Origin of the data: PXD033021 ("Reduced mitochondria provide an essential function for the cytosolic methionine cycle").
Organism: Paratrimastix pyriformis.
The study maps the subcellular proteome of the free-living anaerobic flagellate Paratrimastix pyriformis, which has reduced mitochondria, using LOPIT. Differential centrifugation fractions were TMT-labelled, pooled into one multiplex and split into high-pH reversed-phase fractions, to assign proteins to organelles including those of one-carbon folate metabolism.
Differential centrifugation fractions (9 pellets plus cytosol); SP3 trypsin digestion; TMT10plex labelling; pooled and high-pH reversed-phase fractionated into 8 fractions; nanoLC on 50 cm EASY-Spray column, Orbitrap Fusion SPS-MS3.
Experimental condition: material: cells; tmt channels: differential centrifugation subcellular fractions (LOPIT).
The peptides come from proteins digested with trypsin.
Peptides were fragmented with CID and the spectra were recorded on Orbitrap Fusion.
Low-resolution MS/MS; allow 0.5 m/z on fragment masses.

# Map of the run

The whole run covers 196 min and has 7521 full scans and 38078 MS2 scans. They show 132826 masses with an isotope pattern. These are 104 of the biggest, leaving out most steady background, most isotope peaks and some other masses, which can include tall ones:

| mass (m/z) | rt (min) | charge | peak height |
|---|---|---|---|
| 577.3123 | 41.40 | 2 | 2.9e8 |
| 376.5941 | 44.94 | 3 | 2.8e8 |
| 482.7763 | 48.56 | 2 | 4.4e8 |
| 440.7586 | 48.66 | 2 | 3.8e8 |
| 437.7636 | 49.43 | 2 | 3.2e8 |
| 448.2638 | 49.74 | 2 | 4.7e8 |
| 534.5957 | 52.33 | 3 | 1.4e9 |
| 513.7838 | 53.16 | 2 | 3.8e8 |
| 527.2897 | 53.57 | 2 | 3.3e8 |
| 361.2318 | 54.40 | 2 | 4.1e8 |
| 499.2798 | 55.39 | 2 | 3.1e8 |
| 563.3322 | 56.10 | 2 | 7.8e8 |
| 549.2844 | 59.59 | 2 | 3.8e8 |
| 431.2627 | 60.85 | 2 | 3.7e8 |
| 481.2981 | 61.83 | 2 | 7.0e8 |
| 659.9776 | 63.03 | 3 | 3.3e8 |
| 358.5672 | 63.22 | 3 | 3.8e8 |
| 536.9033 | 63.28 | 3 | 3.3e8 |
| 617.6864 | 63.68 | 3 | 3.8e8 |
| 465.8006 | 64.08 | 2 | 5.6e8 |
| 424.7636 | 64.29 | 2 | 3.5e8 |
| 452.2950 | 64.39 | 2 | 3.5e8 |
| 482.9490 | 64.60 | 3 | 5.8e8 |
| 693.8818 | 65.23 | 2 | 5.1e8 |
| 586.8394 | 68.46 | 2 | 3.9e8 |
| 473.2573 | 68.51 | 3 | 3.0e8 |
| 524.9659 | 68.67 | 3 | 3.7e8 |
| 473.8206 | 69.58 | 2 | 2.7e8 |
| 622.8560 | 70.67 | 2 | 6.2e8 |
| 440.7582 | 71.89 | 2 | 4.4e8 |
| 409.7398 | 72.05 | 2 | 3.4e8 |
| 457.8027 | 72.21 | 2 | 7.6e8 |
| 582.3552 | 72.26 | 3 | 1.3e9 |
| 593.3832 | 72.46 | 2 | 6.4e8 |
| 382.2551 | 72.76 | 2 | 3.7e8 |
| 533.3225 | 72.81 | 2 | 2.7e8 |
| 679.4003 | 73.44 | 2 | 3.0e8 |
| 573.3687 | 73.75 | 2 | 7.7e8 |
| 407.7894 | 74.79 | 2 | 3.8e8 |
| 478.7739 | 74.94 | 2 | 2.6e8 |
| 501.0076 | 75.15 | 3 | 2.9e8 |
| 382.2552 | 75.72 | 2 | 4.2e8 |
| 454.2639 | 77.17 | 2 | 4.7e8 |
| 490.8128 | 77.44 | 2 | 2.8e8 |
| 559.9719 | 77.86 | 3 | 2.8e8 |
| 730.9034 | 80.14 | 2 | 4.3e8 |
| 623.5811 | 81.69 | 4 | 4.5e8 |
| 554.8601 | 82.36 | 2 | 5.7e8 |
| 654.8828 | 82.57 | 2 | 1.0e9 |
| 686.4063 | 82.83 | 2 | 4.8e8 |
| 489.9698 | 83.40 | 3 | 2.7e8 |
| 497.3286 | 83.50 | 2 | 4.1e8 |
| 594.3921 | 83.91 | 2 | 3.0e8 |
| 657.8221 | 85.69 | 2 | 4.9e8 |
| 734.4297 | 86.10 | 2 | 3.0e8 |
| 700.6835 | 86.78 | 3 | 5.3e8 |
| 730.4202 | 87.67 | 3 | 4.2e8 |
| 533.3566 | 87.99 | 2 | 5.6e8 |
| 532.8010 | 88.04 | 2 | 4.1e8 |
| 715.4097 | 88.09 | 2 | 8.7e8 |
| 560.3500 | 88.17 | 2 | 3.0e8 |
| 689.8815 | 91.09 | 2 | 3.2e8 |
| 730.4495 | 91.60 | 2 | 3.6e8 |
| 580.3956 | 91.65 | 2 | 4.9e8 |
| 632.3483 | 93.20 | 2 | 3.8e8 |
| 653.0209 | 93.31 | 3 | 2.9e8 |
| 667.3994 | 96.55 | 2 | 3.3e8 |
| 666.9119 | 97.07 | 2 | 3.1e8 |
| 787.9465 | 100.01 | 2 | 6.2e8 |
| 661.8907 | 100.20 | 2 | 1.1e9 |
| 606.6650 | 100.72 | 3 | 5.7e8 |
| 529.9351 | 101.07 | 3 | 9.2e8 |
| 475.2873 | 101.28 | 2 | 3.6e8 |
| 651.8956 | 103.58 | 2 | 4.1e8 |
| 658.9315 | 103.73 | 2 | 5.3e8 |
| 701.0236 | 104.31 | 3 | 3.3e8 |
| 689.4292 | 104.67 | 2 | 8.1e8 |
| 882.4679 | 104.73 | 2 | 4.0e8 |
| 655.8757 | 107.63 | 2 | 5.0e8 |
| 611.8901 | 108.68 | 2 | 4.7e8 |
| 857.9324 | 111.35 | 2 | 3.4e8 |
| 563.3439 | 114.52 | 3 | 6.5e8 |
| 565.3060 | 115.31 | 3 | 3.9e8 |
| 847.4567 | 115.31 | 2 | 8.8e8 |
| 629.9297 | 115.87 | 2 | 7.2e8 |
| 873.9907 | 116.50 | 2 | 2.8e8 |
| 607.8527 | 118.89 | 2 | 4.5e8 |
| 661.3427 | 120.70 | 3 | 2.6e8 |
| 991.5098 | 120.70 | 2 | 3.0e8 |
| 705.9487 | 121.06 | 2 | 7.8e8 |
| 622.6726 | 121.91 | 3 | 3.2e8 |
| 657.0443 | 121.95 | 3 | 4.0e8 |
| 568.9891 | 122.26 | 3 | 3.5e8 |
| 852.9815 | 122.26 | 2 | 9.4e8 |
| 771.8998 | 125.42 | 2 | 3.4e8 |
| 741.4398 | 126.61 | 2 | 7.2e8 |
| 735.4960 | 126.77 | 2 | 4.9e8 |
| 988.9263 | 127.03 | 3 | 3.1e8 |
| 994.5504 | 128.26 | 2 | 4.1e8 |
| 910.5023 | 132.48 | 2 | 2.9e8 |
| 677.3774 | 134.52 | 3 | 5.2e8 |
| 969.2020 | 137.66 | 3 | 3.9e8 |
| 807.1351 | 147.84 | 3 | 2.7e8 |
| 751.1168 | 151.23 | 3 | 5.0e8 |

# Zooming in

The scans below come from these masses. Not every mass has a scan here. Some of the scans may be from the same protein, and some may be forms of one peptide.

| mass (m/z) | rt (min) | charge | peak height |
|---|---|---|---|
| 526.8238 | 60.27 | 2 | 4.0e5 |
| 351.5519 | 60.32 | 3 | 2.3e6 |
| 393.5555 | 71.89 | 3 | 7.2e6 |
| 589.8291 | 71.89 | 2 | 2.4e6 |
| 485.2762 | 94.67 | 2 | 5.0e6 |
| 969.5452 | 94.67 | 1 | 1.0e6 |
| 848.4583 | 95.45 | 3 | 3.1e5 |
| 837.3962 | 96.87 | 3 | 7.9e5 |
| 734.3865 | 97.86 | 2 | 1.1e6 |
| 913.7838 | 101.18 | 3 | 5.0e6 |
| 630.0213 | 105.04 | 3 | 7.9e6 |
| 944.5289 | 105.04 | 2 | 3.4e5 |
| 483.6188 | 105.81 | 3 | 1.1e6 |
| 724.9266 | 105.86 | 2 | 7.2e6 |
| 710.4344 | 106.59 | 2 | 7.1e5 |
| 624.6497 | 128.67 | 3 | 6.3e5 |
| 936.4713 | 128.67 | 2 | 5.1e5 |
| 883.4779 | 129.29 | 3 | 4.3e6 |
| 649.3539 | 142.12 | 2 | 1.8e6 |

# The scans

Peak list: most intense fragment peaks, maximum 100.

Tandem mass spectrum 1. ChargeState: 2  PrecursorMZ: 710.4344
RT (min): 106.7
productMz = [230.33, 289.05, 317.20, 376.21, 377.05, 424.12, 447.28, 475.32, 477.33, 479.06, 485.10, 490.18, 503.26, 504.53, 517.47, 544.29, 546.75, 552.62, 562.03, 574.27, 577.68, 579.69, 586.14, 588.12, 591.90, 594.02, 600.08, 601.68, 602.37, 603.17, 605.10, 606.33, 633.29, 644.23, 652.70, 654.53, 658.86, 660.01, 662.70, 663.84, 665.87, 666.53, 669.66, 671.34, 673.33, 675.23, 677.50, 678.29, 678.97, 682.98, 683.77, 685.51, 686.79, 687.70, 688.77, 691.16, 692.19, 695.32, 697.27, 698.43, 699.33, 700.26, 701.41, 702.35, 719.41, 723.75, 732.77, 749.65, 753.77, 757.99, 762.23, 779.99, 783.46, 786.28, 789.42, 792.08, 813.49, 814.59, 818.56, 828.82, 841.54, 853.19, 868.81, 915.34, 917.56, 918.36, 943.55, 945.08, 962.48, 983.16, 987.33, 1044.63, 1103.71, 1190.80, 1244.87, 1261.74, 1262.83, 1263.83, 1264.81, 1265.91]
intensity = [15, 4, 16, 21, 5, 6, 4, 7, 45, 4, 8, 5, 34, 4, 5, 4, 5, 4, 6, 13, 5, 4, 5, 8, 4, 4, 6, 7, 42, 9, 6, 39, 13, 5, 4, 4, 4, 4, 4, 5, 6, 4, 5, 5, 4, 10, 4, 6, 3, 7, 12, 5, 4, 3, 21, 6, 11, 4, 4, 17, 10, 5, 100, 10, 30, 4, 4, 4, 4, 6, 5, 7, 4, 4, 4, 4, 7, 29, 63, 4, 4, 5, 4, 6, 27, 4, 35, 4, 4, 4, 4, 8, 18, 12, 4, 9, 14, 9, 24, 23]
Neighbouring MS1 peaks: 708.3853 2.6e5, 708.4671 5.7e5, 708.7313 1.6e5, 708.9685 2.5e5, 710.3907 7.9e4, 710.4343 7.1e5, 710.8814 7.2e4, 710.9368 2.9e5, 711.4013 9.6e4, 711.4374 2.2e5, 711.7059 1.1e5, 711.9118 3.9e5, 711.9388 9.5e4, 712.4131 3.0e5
Rank 1: (+229.16)-SWVVIETK(+229.16)
Confidence: 0.99
Alternative assignments: none
Source protein: Epithelial splicing regulatory protein 2 (PAPYR_3049, A0ABQ8UNQ8)
Ions assigned: {"y1": 376.21, "y2": 477.33, "y3": 606.33, "y4": 719.41, "y5": 818.56, "y6": 917.56, "y7": 1103.71, "b1": 317.20, "b2": 503.26, "b3": 602.37, "b5": 814.59, "b6": 943.55, "b7": 1044.63, "a2": 475.32, "a3": 574.27, "y1 M+1": 377.05, "y6 M+1": 918.36}

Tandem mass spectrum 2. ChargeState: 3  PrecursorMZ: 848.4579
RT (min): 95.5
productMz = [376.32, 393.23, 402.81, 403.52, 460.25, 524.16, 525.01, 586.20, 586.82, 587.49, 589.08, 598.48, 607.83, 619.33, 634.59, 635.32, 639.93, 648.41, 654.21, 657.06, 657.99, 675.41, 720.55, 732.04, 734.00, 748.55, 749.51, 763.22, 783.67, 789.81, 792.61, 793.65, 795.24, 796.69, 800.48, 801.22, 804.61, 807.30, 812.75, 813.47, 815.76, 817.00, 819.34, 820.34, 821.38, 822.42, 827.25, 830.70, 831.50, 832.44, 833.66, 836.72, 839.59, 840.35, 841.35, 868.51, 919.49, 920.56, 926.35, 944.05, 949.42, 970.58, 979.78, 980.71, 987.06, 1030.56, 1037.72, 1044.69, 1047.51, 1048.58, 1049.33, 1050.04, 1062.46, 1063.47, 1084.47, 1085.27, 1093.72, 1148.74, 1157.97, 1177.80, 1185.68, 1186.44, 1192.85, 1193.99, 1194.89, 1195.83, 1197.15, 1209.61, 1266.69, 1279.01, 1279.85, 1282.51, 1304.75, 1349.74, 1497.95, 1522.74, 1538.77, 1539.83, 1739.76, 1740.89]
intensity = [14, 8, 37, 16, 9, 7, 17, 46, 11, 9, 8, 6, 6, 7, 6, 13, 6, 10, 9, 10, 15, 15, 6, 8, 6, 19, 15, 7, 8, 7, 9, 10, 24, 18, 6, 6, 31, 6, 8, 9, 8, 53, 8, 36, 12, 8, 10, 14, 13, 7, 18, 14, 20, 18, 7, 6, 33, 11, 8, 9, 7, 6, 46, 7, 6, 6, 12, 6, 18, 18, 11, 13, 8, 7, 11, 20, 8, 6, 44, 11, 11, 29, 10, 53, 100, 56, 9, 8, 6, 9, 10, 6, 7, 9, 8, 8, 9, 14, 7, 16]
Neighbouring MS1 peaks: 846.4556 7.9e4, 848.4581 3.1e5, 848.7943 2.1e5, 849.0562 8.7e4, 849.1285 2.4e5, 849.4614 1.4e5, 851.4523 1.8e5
Rank 1: (+229.16)-PSGDAYVQFATEEDAK(+229.16)K(+229.16)
Confidence: 0.99
Alternative assignments: none
Source protein: Epithelial splicing regulatory protein 2 (PAPYR_3049, A0ABQ8UNQ8)
Ions assigned: {"y1": 376.32, "y3": 804.61, "y3++": 402.81, "y6": 1177.80, "y7++": 639.93, "y8": 1349.74, "y8++": 675.41, "y12++": 944.05, "y13++": 979.78, "b4": 586.20, "b6": 820.34, "b8": 1047.51, "b8++": 524.16, "b12++": 748.55, "b14": 1739.76, "b16++": 1084.47, "y13-H2O++": 970.58, "y4++ or b7++": 460.25, "b13++ or y10++": 812.75, "y4 or b7": 919.49, "b6 M+1": 821.38}

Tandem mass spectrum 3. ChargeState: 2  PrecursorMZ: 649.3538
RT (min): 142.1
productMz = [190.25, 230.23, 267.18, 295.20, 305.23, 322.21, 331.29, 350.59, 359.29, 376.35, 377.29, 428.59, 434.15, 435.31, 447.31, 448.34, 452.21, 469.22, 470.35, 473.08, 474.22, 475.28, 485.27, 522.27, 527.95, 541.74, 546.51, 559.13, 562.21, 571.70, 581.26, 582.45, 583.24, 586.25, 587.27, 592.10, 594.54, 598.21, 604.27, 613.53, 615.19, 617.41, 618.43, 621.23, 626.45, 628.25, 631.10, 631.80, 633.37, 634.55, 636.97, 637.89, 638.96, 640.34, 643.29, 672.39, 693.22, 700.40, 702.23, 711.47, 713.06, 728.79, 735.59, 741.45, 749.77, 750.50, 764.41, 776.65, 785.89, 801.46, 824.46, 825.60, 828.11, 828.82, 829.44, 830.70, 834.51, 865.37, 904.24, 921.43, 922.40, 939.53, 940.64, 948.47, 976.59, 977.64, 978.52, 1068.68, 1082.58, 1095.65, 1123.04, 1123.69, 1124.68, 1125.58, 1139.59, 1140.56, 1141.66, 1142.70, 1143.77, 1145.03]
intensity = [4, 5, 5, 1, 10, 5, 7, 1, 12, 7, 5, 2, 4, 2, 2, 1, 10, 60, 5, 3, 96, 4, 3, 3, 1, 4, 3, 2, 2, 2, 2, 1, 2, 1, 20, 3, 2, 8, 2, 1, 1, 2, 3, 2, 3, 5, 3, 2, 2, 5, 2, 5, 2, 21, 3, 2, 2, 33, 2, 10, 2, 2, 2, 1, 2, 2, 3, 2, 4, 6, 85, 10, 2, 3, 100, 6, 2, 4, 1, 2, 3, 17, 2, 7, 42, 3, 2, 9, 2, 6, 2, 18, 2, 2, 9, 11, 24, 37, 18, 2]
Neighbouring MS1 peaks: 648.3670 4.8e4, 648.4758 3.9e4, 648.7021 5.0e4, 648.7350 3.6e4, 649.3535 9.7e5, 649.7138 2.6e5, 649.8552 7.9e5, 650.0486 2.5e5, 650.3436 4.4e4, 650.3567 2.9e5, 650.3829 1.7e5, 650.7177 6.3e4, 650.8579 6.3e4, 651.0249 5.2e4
Rank 1: (+229.16)-EDLLEFFR
Confidence: 0.99
Alternative assignments: none
Source protein: Epithelial splicing regulatory protein 2 (PAPYR_3049, A0ABQ8UNQ8)
Ions assigned: {"y2": 322.21, "y3": 469.22, "y4": 598.21, "y5": 711.47, "y6": 824.46, "y7": 939.53, "b1": 359.29, "b2": 474.22, "b3": 587.27, "b4": 700.40, "b5": 829.44, "b6": 976.59, "b7": 1123.69, "y2-NH3": 305.23, "y3-NH3": 452.21, "y4-NH3": 581.26, "y7-H2O": 921.43, "a1": 331.29, "a4": 672.39, "a5": 801.46, "a6": 948.47, "parent-H2O++": 640.34, "b2 M+1": 475.28, "y6 M+1": 825.60, "y7 M+1": 940.64, "b6 M+1": 977.64, "b7 M+1": 1124.68}

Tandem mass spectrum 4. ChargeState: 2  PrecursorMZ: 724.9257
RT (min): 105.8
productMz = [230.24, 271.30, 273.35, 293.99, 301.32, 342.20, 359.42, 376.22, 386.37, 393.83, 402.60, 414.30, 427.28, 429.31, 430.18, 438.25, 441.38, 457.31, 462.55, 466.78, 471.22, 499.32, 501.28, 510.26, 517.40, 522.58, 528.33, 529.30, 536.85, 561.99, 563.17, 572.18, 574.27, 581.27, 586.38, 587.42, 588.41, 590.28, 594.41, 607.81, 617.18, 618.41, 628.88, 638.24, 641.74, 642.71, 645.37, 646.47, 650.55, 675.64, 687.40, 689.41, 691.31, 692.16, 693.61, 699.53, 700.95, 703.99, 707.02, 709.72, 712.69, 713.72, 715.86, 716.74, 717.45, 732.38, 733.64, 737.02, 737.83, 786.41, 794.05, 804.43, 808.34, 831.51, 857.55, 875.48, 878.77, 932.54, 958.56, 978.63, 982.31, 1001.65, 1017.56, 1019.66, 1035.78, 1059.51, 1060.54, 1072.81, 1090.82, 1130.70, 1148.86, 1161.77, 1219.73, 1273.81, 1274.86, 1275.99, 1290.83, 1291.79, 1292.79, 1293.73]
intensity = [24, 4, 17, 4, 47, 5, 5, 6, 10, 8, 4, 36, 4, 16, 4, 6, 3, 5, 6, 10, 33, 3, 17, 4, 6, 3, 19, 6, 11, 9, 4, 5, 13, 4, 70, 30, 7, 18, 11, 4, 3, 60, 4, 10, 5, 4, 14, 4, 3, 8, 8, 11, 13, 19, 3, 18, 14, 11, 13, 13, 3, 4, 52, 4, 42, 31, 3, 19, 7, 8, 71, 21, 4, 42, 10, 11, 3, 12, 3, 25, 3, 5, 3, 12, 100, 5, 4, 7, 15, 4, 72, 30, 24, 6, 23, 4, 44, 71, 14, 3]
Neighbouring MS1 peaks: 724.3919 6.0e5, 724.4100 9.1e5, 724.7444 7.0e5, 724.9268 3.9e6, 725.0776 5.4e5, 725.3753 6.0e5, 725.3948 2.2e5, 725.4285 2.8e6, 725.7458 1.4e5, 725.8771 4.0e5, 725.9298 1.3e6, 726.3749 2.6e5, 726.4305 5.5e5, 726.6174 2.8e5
Rank 1: (+229.16)-ALGFVSAGSAALR
Confidence: 0.99
Alternative assignments: none
Source protein: Sam50 (M4QSX0)
Ions assigned: {"y3": 359.42, "y5": 517.40, "y6": 574.27, "y7": 645.37, "y8": 732.38, "y9": 831.51, "y10": 978.63, "y11": 1035.78, "y12": 1148.86, "b1": 301.32, "b2": 414.30, "b3": 471.22, "b4": 618.41, "b5": 717.45, "b6": 804.43, "b7": 875.48, "b8": 932.54, "b9": 1019.66, "b10": 1090.82, "b11": 1161.77, "b12": 1274.86, "y2-NH3": 271.30, "y3-NH3": 342.20, "y5-H2O": 499.32, "y11-H2O": 1017.56, "y12-H2O": 1130.70, "b5-H2O": 699.53, "b6-H2O": 786.41, "b7-H2O": 857.55, "b9-H2O": 1001.65, "a1": 273.35, "a2": 386.37, "a4": 590.28, "a5": 689.41, "parent-H2O++": 715.86, "y7 M+1": 646.47, "b12 M+1": 1275.99}

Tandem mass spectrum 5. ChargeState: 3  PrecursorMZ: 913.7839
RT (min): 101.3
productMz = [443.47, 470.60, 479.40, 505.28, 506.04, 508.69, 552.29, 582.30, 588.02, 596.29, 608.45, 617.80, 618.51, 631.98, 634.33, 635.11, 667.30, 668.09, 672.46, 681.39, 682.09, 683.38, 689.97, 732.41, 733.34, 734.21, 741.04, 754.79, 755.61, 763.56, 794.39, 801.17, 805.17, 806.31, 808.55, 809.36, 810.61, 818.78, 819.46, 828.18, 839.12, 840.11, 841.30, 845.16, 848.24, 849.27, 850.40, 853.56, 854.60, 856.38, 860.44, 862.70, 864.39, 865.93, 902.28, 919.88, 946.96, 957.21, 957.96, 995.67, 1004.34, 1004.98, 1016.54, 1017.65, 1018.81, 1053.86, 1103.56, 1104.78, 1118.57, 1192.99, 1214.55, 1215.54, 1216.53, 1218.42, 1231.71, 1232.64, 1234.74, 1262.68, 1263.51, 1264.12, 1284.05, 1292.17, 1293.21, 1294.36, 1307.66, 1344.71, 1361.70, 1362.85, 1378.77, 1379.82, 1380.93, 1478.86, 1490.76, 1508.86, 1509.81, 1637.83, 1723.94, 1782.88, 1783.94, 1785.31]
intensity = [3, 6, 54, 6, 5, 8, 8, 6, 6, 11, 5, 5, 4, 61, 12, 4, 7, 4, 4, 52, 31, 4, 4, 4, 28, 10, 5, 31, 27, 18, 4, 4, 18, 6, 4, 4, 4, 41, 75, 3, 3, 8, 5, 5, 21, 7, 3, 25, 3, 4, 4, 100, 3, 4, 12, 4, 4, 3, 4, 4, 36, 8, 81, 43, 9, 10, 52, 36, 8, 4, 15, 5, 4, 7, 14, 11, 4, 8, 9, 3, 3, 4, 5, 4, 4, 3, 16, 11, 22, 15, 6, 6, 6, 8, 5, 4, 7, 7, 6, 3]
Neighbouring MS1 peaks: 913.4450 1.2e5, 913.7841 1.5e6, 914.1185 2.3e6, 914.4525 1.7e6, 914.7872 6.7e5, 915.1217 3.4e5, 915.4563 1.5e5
Rank 1: (+229.16)-TNRPSGDAYAVFQSPADVEQAMR
Confidence: 0.99
Alternative assignments: none
Source protein: Epithelial splicing regulatory protein 2 (PAPYR_3049, A0ABQ8UNQ8)
Ions assigned: {"y4": 505.28, "y5": 634.33, "y6": 733.34, "y7": 848.24, "y9": 1016.54, "y9++": 508.69, "y10": 1103.56, "y11": 1231.71, "y12": 1378.77, "y12++": 689.97, "y15++": 856.38, "y16": 1782.88, "b7++": 479.40, "b9++": 596.29, "b10": 1262.68, "b10++": 631.98, "b11": 1361.70, "b11++": 681.39, "b12": 1508.86, "b12++": 754.79, "b13++": 818.78, "b14": 1723.94, "b14++": 862.70, "b17++": 1004.34, "b18++": 1053.86, "y11-NH3": 1214.55, "b12-H2O": 1490.76, "b14-H2O++": 853.56, "b15-H2O++ or y8-NH3": 902.28, "y6 M+1": 734.21, "y7 M+1": 849.27, "y9 M+1": 1017.65, "y11-NH3 M+1": 1215.54, "y11 M+1": 1232.64, "b11 M+1": 1362.85, "y12 M+1": 1379.82, "b12 M+1": 1509.81, "y16 M+1": 1783.94}

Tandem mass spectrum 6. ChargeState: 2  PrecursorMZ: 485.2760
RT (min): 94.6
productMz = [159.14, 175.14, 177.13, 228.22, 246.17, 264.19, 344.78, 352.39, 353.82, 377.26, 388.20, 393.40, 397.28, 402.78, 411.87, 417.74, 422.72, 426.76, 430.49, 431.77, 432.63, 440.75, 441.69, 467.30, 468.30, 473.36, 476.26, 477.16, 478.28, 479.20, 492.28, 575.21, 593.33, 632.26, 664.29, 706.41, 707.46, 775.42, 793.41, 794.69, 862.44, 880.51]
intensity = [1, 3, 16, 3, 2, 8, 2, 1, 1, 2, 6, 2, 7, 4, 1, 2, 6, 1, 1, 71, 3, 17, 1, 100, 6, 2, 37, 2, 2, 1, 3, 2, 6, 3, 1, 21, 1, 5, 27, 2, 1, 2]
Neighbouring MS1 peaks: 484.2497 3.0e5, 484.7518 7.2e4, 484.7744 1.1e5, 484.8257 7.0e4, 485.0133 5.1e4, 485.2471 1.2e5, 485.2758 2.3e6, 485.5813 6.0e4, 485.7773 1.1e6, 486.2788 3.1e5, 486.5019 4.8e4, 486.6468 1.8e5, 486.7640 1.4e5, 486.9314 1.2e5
Rank 1: (+229.16)-YVTLSSA
Confidence: 0.98
Alternative assignments: none
Source protein: Epithelial splicing regulatory protein 2 (PAPYR_3049, A0ABQ8UNQ8)
Ions assigned: {"y2": 177.13, "y3": 264.19, "y4": 377.26, "b2": 492.28, "b3": 593.33, "b4": 706.41, "b5": 793.41, "b6": 880.51, "b5-H2O": 775.42, "parent-H2O++": 476.26, "b4 M+1": 707.46}

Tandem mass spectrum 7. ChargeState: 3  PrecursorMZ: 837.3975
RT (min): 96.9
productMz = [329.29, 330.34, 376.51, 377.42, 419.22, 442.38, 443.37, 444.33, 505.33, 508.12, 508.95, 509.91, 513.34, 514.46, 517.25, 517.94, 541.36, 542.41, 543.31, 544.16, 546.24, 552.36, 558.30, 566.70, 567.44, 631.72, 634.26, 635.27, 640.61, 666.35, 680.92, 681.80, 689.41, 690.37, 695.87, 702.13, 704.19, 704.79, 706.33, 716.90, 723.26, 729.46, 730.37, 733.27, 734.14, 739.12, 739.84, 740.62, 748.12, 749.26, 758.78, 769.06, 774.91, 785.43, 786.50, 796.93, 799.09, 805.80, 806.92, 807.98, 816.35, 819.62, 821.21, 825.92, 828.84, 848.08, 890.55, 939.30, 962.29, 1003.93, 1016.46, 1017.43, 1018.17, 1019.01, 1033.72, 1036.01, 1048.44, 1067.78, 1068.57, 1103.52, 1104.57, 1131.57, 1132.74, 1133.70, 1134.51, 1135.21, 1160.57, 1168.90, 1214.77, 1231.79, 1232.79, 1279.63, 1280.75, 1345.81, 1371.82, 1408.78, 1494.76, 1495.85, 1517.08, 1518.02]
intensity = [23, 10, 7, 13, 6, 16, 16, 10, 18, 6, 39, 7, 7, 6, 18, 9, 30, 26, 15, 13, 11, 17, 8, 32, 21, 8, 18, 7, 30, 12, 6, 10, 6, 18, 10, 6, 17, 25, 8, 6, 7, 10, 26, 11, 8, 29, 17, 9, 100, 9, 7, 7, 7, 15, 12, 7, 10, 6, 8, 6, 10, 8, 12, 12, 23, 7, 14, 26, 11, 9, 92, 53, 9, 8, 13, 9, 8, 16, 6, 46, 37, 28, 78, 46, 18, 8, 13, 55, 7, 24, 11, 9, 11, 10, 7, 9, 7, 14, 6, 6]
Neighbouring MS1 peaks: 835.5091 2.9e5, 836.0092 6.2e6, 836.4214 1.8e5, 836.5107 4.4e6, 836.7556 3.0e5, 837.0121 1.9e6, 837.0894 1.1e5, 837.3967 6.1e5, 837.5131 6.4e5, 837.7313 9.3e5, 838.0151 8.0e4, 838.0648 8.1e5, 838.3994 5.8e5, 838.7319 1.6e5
Against scan 5, the neutral mass is about 229.16 Da lighter. The peaks in common include that scan's y4, y5, y6, y9, y9++ and y10. Shifted by that mass, divided by the ion's charge: that scan's b10++ to 517.25, b11 to 1132.74, b11++ to 566.70, b12 to 1279.63, b12++ to 640.61.
Rank 1: TNRPSGDAYAVFQSPADVEQAMR
Confidence: 0.99
Alternative assignments: none
Source protein: Epithelial splicing regulatory protein 2 (PAPYR_3049, A0ABQ8UNQ8)
Ions assigned: {"y4": 505.33, "y5": 634.26, "y6": 733.27, "y9": 1016.46, "y9++": 508.95, "y10": 1103.52, "y10++": 552.36, "y14++": 774.91, "b9": 962.29, "b10++": 517.25, "b11": 1132.74, "b11++": 566.70, "b12": 1279.63, "b12++": 640.61, "b13++": 704.79, "b14": 1494.76, "b14++": 748.12, "b19++": 1003.93, "b20++": 1067.78, "b22++": 1168.90, "y12-H2O++": 680.92, "y5 M+1": 635.27, "y9 M+1": 1017.43, "y10 M+1": 1104.57, "b11 M+1": 1133.70}

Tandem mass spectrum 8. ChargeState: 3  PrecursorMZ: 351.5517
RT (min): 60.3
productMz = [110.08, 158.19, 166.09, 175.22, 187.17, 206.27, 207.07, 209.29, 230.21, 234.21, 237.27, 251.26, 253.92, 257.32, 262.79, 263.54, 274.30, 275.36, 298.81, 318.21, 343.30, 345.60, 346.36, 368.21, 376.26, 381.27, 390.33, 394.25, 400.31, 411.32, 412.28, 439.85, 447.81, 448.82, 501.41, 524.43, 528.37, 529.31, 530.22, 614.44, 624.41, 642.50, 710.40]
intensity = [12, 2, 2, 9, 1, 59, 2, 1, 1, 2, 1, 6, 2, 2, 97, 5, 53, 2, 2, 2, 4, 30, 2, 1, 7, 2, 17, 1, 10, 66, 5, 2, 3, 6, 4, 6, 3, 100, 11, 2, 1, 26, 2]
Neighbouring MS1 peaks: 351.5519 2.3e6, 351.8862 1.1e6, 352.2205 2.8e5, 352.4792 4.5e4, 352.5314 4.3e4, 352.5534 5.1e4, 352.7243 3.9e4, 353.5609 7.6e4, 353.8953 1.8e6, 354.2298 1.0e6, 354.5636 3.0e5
Rank 1: (+229.16)-LGEIHVR
Confidence: 0.99
Alternative assignments: none
Source protein: Sam50 (M4QSX0)
Ions assigned: {"y1": 175.22, "y2": 274.30, "y3": 411.32, "y3++": 206.27, "y4": 524.43, "y4++": 262.79, "b1": 343.30, "b2": 400.31, "b3": 529.31, "b4": 642.50, "b5++": 390.33, "b6++": 439.85, "a3": 501.41, "parent-H2O+++": 345.60, "imm. H": 110.08, "y3 M+1": 412.28, "b3 M+1": 530.22}

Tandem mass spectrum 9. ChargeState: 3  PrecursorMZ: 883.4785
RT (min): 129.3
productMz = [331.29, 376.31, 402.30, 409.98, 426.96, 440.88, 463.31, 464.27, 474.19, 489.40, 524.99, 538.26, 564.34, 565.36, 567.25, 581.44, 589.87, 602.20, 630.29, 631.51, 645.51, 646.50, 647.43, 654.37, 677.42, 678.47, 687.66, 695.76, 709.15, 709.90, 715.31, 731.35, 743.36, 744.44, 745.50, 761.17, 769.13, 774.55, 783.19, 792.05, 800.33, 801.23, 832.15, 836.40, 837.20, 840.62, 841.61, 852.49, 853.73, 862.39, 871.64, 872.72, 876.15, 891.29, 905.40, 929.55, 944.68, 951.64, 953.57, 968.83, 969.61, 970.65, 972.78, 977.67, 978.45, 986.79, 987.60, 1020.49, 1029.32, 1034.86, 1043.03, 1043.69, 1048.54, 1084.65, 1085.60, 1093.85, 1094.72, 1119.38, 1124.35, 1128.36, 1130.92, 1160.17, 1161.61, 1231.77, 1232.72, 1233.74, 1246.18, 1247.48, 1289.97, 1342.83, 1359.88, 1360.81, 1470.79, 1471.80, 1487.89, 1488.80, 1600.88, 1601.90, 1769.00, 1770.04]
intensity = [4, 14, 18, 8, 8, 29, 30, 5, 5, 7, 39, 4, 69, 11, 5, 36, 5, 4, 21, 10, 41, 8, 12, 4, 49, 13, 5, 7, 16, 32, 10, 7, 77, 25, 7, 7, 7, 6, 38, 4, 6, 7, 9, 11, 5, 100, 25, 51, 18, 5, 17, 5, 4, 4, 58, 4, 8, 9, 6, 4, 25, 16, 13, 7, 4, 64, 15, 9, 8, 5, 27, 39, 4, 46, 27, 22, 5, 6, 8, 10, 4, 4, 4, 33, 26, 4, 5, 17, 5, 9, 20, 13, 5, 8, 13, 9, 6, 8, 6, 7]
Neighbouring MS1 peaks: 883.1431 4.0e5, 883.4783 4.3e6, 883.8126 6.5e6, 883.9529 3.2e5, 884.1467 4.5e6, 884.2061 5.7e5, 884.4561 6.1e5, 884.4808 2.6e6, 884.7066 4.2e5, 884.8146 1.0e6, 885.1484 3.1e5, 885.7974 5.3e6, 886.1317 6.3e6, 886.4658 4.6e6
Rank 1: (+229.16)-TAPMLHPALQQFDEYLTSK(+229.16)
Confidence: 0.99
Alternative assignments: none
Source protein: Epithelial splicing regulatory protein 2 (PAPYR_3049, A0ABQ8UNQ8)
Ions assigned: {"y1": 376.31, "y2": 463.31, "y3": 564.34, "y4": 677.42, "y6": 969.61, "y7": 1084.65, "y8": 1231.77, "y9": 1359.88, "y10": 1487.89, "y11": 1600.88, "y11++": 801.23, "y12++": 836.40, "y13": 1769.00, "y14++": 953.57, "y17++": 1124.35, "b1": 331.29, "b2": 402.30, "b4": 630.29, "b5": 743.36, "b6++": 440.88, "b7++": 489.40, "b8": 1048.54, "b8++": 524.99, "b9": 1161.61, "b9++": 581.44, "b10++": 645.51, "b11++": 709.15, "b12++": 783.19, "b14++": 905.40, "b15++": 986.79, "b16++": 1043.03, "b17++": 1093.85, "y6-H2O": 951.64, "b6-H2O": 862.39, "b18-H2O++": 1128.36, "a8": 1020.49, "y5 or b13++": 840.62, "y2 M+1": 464.27, "y3 M+1": 565.36, "y4 M+1": 678.47, "y6 M+1": 970.65, "y7 M+1": 1085.60, "y8 M+1": 1232.72, "y9 M+1": 1360.81, "y10 M+1": 1488.80, "y11 M+1": 1601.90, "y13 M+1": 1770.04}

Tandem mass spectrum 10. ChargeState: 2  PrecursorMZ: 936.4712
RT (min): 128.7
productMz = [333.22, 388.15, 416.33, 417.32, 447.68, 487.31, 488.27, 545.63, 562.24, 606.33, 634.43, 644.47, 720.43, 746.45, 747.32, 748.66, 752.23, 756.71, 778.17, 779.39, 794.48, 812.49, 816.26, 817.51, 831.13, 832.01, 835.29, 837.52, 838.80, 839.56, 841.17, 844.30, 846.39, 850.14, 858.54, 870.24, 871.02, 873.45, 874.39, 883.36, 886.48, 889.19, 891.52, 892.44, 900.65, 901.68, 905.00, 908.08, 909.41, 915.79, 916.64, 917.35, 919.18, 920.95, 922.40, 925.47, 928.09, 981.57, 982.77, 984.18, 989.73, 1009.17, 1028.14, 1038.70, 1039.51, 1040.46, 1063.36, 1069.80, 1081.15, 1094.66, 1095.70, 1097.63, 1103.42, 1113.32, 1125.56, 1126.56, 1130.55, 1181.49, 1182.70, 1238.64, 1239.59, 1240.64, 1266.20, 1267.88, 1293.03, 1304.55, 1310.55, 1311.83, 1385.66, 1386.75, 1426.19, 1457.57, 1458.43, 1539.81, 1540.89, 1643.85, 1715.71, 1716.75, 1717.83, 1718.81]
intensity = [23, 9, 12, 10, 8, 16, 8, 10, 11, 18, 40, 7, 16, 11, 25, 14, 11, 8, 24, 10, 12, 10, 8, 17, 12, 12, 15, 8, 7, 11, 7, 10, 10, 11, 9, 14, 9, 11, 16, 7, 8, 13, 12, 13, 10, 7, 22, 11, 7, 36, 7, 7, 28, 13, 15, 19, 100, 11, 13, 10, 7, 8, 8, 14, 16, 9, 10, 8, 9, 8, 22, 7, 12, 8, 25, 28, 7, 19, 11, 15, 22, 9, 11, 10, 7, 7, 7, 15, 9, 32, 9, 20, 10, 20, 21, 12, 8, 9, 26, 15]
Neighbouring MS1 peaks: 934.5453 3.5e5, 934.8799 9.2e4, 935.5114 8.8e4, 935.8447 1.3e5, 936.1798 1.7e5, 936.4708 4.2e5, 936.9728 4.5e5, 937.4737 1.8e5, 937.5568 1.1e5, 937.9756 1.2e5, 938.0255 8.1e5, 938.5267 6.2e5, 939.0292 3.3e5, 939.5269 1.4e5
Rank 1: (+229.16)-GEAFISFLSENDASR
Confidence: 0.99
Alternative assignments: none
Source protein: Epithelial splicing regulatory protein 2 (PAPYR_3049, A0ABQ8UNQ8)
Ions assigned: {"y3": 333.22, "y5": 562.24, "y8": 891.52, "y10": 1125.56, "y11": 1238.64, "y12": 1385.66, "b2": 416.33, "b3": 487.31, "b4": 634.43, "b5": 747.32, "b7": 981.57, "b8": 1094.66, "b12": 1539.81, "y8-H2O": 873.45, "y8-NH3": 874.39, "a4": 606.33, "b12 M+1": 1540.89}

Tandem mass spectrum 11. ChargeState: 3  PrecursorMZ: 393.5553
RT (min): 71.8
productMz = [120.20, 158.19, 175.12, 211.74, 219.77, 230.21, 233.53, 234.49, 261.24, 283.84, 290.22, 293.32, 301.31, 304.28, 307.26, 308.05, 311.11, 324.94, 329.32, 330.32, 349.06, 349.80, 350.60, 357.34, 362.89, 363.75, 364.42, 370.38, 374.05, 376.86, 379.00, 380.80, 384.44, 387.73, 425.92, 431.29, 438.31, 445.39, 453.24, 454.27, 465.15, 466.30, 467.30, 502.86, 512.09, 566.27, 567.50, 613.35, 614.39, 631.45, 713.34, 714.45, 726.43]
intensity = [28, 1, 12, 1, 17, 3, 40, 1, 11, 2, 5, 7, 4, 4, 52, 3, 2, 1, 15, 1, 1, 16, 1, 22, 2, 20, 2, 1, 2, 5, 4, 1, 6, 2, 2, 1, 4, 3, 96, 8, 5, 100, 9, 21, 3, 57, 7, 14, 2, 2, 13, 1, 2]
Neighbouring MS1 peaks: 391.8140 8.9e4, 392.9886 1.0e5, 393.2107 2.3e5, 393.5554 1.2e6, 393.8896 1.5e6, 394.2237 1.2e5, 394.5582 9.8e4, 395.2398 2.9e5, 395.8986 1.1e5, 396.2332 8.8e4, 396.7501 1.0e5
Rank 1: (+229.16)-VHFLYDR
Confidence: 0.99
Alternative assignments: none
Source protein: Epithelial splicing regulatory protein 2 (PAPYR_3049, A0ABQ8UNQ8)
Ions assigned: {"y1": 175.12, "y2": 290.22, "y3": 453.24, "y4": 566.27, "y5": 713.34, "y5++": 357.34, "b1": 329.32, "b2": 466.30, "b2++": 233.53, "b3": 613.35, "b3++": 307.26, "b4": 726.43, "b4++": 363.75, "b5++": 445.39, "b6++": 502.86, "a1": 301.31, "a2": 438.31, "parent-H2O+++": 387.73, "imm. F": 120.20, "y3 M+1": 454.27, "b2 M+1": 467.30, "b3 M+1": 614.39, "y5 M+1": 714.45}

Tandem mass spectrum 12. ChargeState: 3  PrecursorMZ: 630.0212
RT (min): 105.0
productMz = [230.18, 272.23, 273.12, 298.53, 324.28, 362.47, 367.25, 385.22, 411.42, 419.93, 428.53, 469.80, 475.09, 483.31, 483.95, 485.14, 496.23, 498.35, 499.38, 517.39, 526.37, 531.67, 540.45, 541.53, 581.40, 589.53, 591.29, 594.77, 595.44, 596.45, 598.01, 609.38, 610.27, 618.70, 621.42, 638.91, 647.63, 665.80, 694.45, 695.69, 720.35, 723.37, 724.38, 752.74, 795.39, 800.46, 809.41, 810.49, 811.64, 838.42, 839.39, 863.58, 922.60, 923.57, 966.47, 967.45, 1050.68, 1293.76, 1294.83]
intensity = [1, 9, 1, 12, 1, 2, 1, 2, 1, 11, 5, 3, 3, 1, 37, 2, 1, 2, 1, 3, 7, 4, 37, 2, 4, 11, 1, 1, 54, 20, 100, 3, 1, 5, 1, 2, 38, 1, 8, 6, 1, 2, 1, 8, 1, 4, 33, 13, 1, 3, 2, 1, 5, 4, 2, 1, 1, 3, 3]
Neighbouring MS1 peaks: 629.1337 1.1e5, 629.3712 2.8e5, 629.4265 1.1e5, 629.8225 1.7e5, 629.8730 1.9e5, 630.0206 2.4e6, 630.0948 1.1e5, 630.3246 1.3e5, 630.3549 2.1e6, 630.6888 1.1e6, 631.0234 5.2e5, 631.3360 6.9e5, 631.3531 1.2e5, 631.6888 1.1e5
Rank 1: (+229.16)-HELNDQLDVPLIPR
Confidence: 0.99
Alternative assignments: none
Source protein: Sam50 (M4QSX0)
Ions assigned: {"y2": 272.23, "y3": 385.22, "y5": 595.44, "y5++": 298.53, "y6": 694.45, "y8": 922.60, "y9": 1050.68, "b3": 609.38, "b5": 838.42, "b5++": 419.93, "b6++": 483.95, "b7++": 540.45, "b8++": 598.01, "b9": 1293.76, "b9++": 647.63, "b8-NH3++": 589.53, "a3": 581.40, "y7 or b12++": 809.41, "y5 M+1": 596.45, "b3 M+1": 610.27, "b5 M+1": 839.39}

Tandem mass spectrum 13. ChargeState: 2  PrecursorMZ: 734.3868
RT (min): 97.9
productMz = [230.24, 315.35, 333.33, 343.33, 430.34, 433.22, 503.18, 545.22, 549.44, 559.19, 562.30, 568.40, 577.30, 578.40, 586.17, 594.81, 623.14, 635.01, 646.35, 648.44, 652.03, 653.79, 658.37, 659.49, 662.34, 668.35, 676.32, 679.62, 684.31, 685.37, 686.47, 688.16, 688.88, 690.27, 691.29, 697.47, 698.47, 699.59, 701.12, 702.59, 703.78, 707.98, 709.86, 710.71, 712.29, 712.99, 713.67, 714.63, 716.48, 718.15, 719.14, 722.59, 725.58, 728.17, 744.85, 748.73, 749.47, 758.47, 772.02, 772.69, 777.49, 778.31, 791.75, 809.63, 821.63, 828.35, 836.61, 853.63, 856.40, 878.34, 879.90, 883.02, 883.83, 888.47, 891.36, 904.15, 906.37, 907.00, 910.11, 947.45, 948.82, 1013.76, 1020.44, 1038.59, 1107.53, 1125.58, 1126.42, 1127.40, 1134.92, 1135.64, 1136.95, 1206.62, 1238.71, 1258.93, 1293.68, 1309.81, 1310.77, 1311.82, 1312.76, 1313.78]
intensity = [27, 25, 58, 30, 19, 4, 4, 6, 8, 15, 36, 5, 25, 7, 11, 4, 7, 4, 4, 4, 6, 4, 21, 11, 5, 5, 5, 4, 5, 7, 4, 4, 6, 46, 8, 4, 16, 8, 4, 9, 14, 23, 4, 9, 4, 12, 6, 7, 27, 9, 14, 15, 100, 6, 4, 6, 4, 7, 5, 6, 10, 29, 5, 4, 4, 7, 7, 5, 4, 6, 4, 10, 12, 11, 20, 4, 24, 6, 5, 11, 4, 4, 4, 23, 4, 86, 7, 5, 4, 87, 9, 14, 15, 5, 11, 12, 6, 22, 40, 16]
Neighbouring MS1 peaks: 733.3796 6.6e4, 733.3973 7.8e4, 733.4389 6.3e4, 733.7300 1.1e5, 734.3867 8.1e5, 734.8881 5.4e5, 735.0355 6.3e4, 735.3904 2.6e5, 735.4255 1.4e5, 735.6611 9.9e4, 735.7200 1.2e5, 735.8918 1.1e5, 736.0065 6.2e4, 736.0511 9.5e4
Compared with scan 10, the neutral mass is about 404.17 Da lighter. Shared peaks include that scan's y3, y5, y8 and y10. Shifted by that mass: scan 10's b5 to 343.33 (b1 here), b7 to 577.30 (b3 here), b8 to 690.27 (b4 here), b12 to 1135.64 (b8 here).
Rank 1: (+229.16)-ISFLSENDASR
Confidence: 0.99
Alternative assignments: none
Source protein: Epithelial splicing regulatory protein 2 (PAPYR_3049, A0ABQ8UNQ8)
Ions assigned: {"y3": 333.33, "y5": 562.30, "y7": 778.31, "y8": 891.36, "y9": 1038.59, "y10": 1125.58, "b1": 343.33, "b2": 430.34, "b3": 577.30, "b4": 690.27, "b5": 777.49, "b6": 906.37, "b8": 1135.64, "b9": 1206.62, "b10": 1293.68, "y5-NH3": 545.22, "b6-H2O": 888.47, "a1": 315.35, "a3": 549.44, "parent-H2O++": 725.58, "b3 M+1": 578.40, "y10 M+1": 1126.42}

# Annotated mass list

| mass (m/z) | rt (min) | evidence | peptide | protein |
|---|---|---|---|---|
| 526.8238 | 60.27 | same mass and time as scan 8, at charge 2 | (+229.16)-LGEIHVR | Sam50 (M4QSX0) |
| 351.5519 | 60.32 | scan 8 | (+229.16)-LGEIHVR | Sam50 (M4QSX0) |
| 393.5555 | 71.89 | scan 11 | (+229.16)-VHFLYDR | Epithelial splicing regulatory protein 2 (A0ABQ8UNQ8) |
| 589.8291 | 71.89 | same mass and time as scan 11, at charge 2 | (+229.16)-VHFLYDR | Epithelial splicing regulatory protein 2 (A0ABQ8UNQ8) |
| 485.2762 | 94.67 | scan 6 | (+229.16)-YVTLSSA | Epithelial splicing regulatory protein 2 (A0ABQ8UNQ8) |
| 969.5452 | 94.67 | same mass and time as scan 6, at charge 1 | (+229.16)-YVTLSSA | Epithelial splicing regulatory protein 2 (A0ABQ8UNQ8) |
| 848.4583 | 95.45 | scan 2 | (+229.16)-PSGDAYVQFATEEDAK(+229.16)K(+229.16) | Epithelial splicing regulatory protein 2 (A0ABQ8UNQ8) |
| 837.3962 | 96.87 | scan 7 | TNRPSGDAYAVFQSPADVEQAMR | Epithelial splicing regulatory protein 2 (A0ABQ8UNQ8) |
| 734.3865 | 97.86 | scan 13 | (+229.16)-ISFLSENDASR | Epithelial splicing regulatory protein 2 (A0ABQ8UNQ8) |
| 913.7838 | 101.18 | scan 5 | (+229.16)-TNRPSGDAYAVFQSPADVEQAMR | Epithelial splicing regulatory protein 2 (A0ABQ8UNQ8) |
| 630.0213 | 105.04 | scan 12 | (+229.16)-HELNDQLDVPLIPR | Sam50 (M4QSX0) |
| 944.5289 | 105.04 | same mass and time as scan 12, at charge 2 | (+229.16)-HELNDQLDVPLIPR | Sam50 (M4QSX0) |
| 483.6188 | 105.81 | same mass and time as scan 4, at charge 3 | (+229.16)-ALGFVSAGSAALR | Sam50 (M4QSX0) |
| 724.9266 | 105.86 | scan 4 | (+229.16)-ALGFVSAGSAALR | Sam50 (M4QSX0) |
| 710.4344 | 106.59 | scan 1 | (+229.16)-SWVVIETK(+229.16) | Epithelial splicing regulatory protein 2 (A0ABQ8UNQ8) |
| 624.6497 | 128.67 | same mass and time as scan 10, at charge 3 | (+229.16)-GEAFISFLSENDASR | Epithelial splicing regulatory protein 2 (A0ABQ8UNQ8) |
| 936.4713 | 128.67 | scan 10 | (+229.16)-GEAFISFLSENDASR | Epithelial splicing regulatory protein 2 (A0ABQ8UNQ8) |
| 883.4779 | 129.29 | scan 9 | (+229.16)-TAPMLHPALQQFDEYLTSK(+229.16) | Epithelial splicing regulatory protein 2 (A0ABQ8UNQ8) |
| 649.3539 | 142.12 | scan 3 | (+229.16)-EDLLEFFR | Epithelial splicing regulatory protein 2 (A0ABQ8UNQ8) |

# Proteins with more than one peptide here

- Scans 1, 2, 3, 5, 6, 7, 9, 10, 11 and 13: 9 peptides of Epithelial splicing regulatory protein 2 (PAPYR_3049, A0ABQ8UNQ8). These scans cover residues 83-90, 127-145, 315-331, 508-537, 692-699, 720-734 and 748-754 of its 754 residues.
- Scans 4, 8 and 12: 3 peptides of Sam50 (M4QSX0). These scans cover residues 346-359, 444-456 and 490-496 of its 513 residues.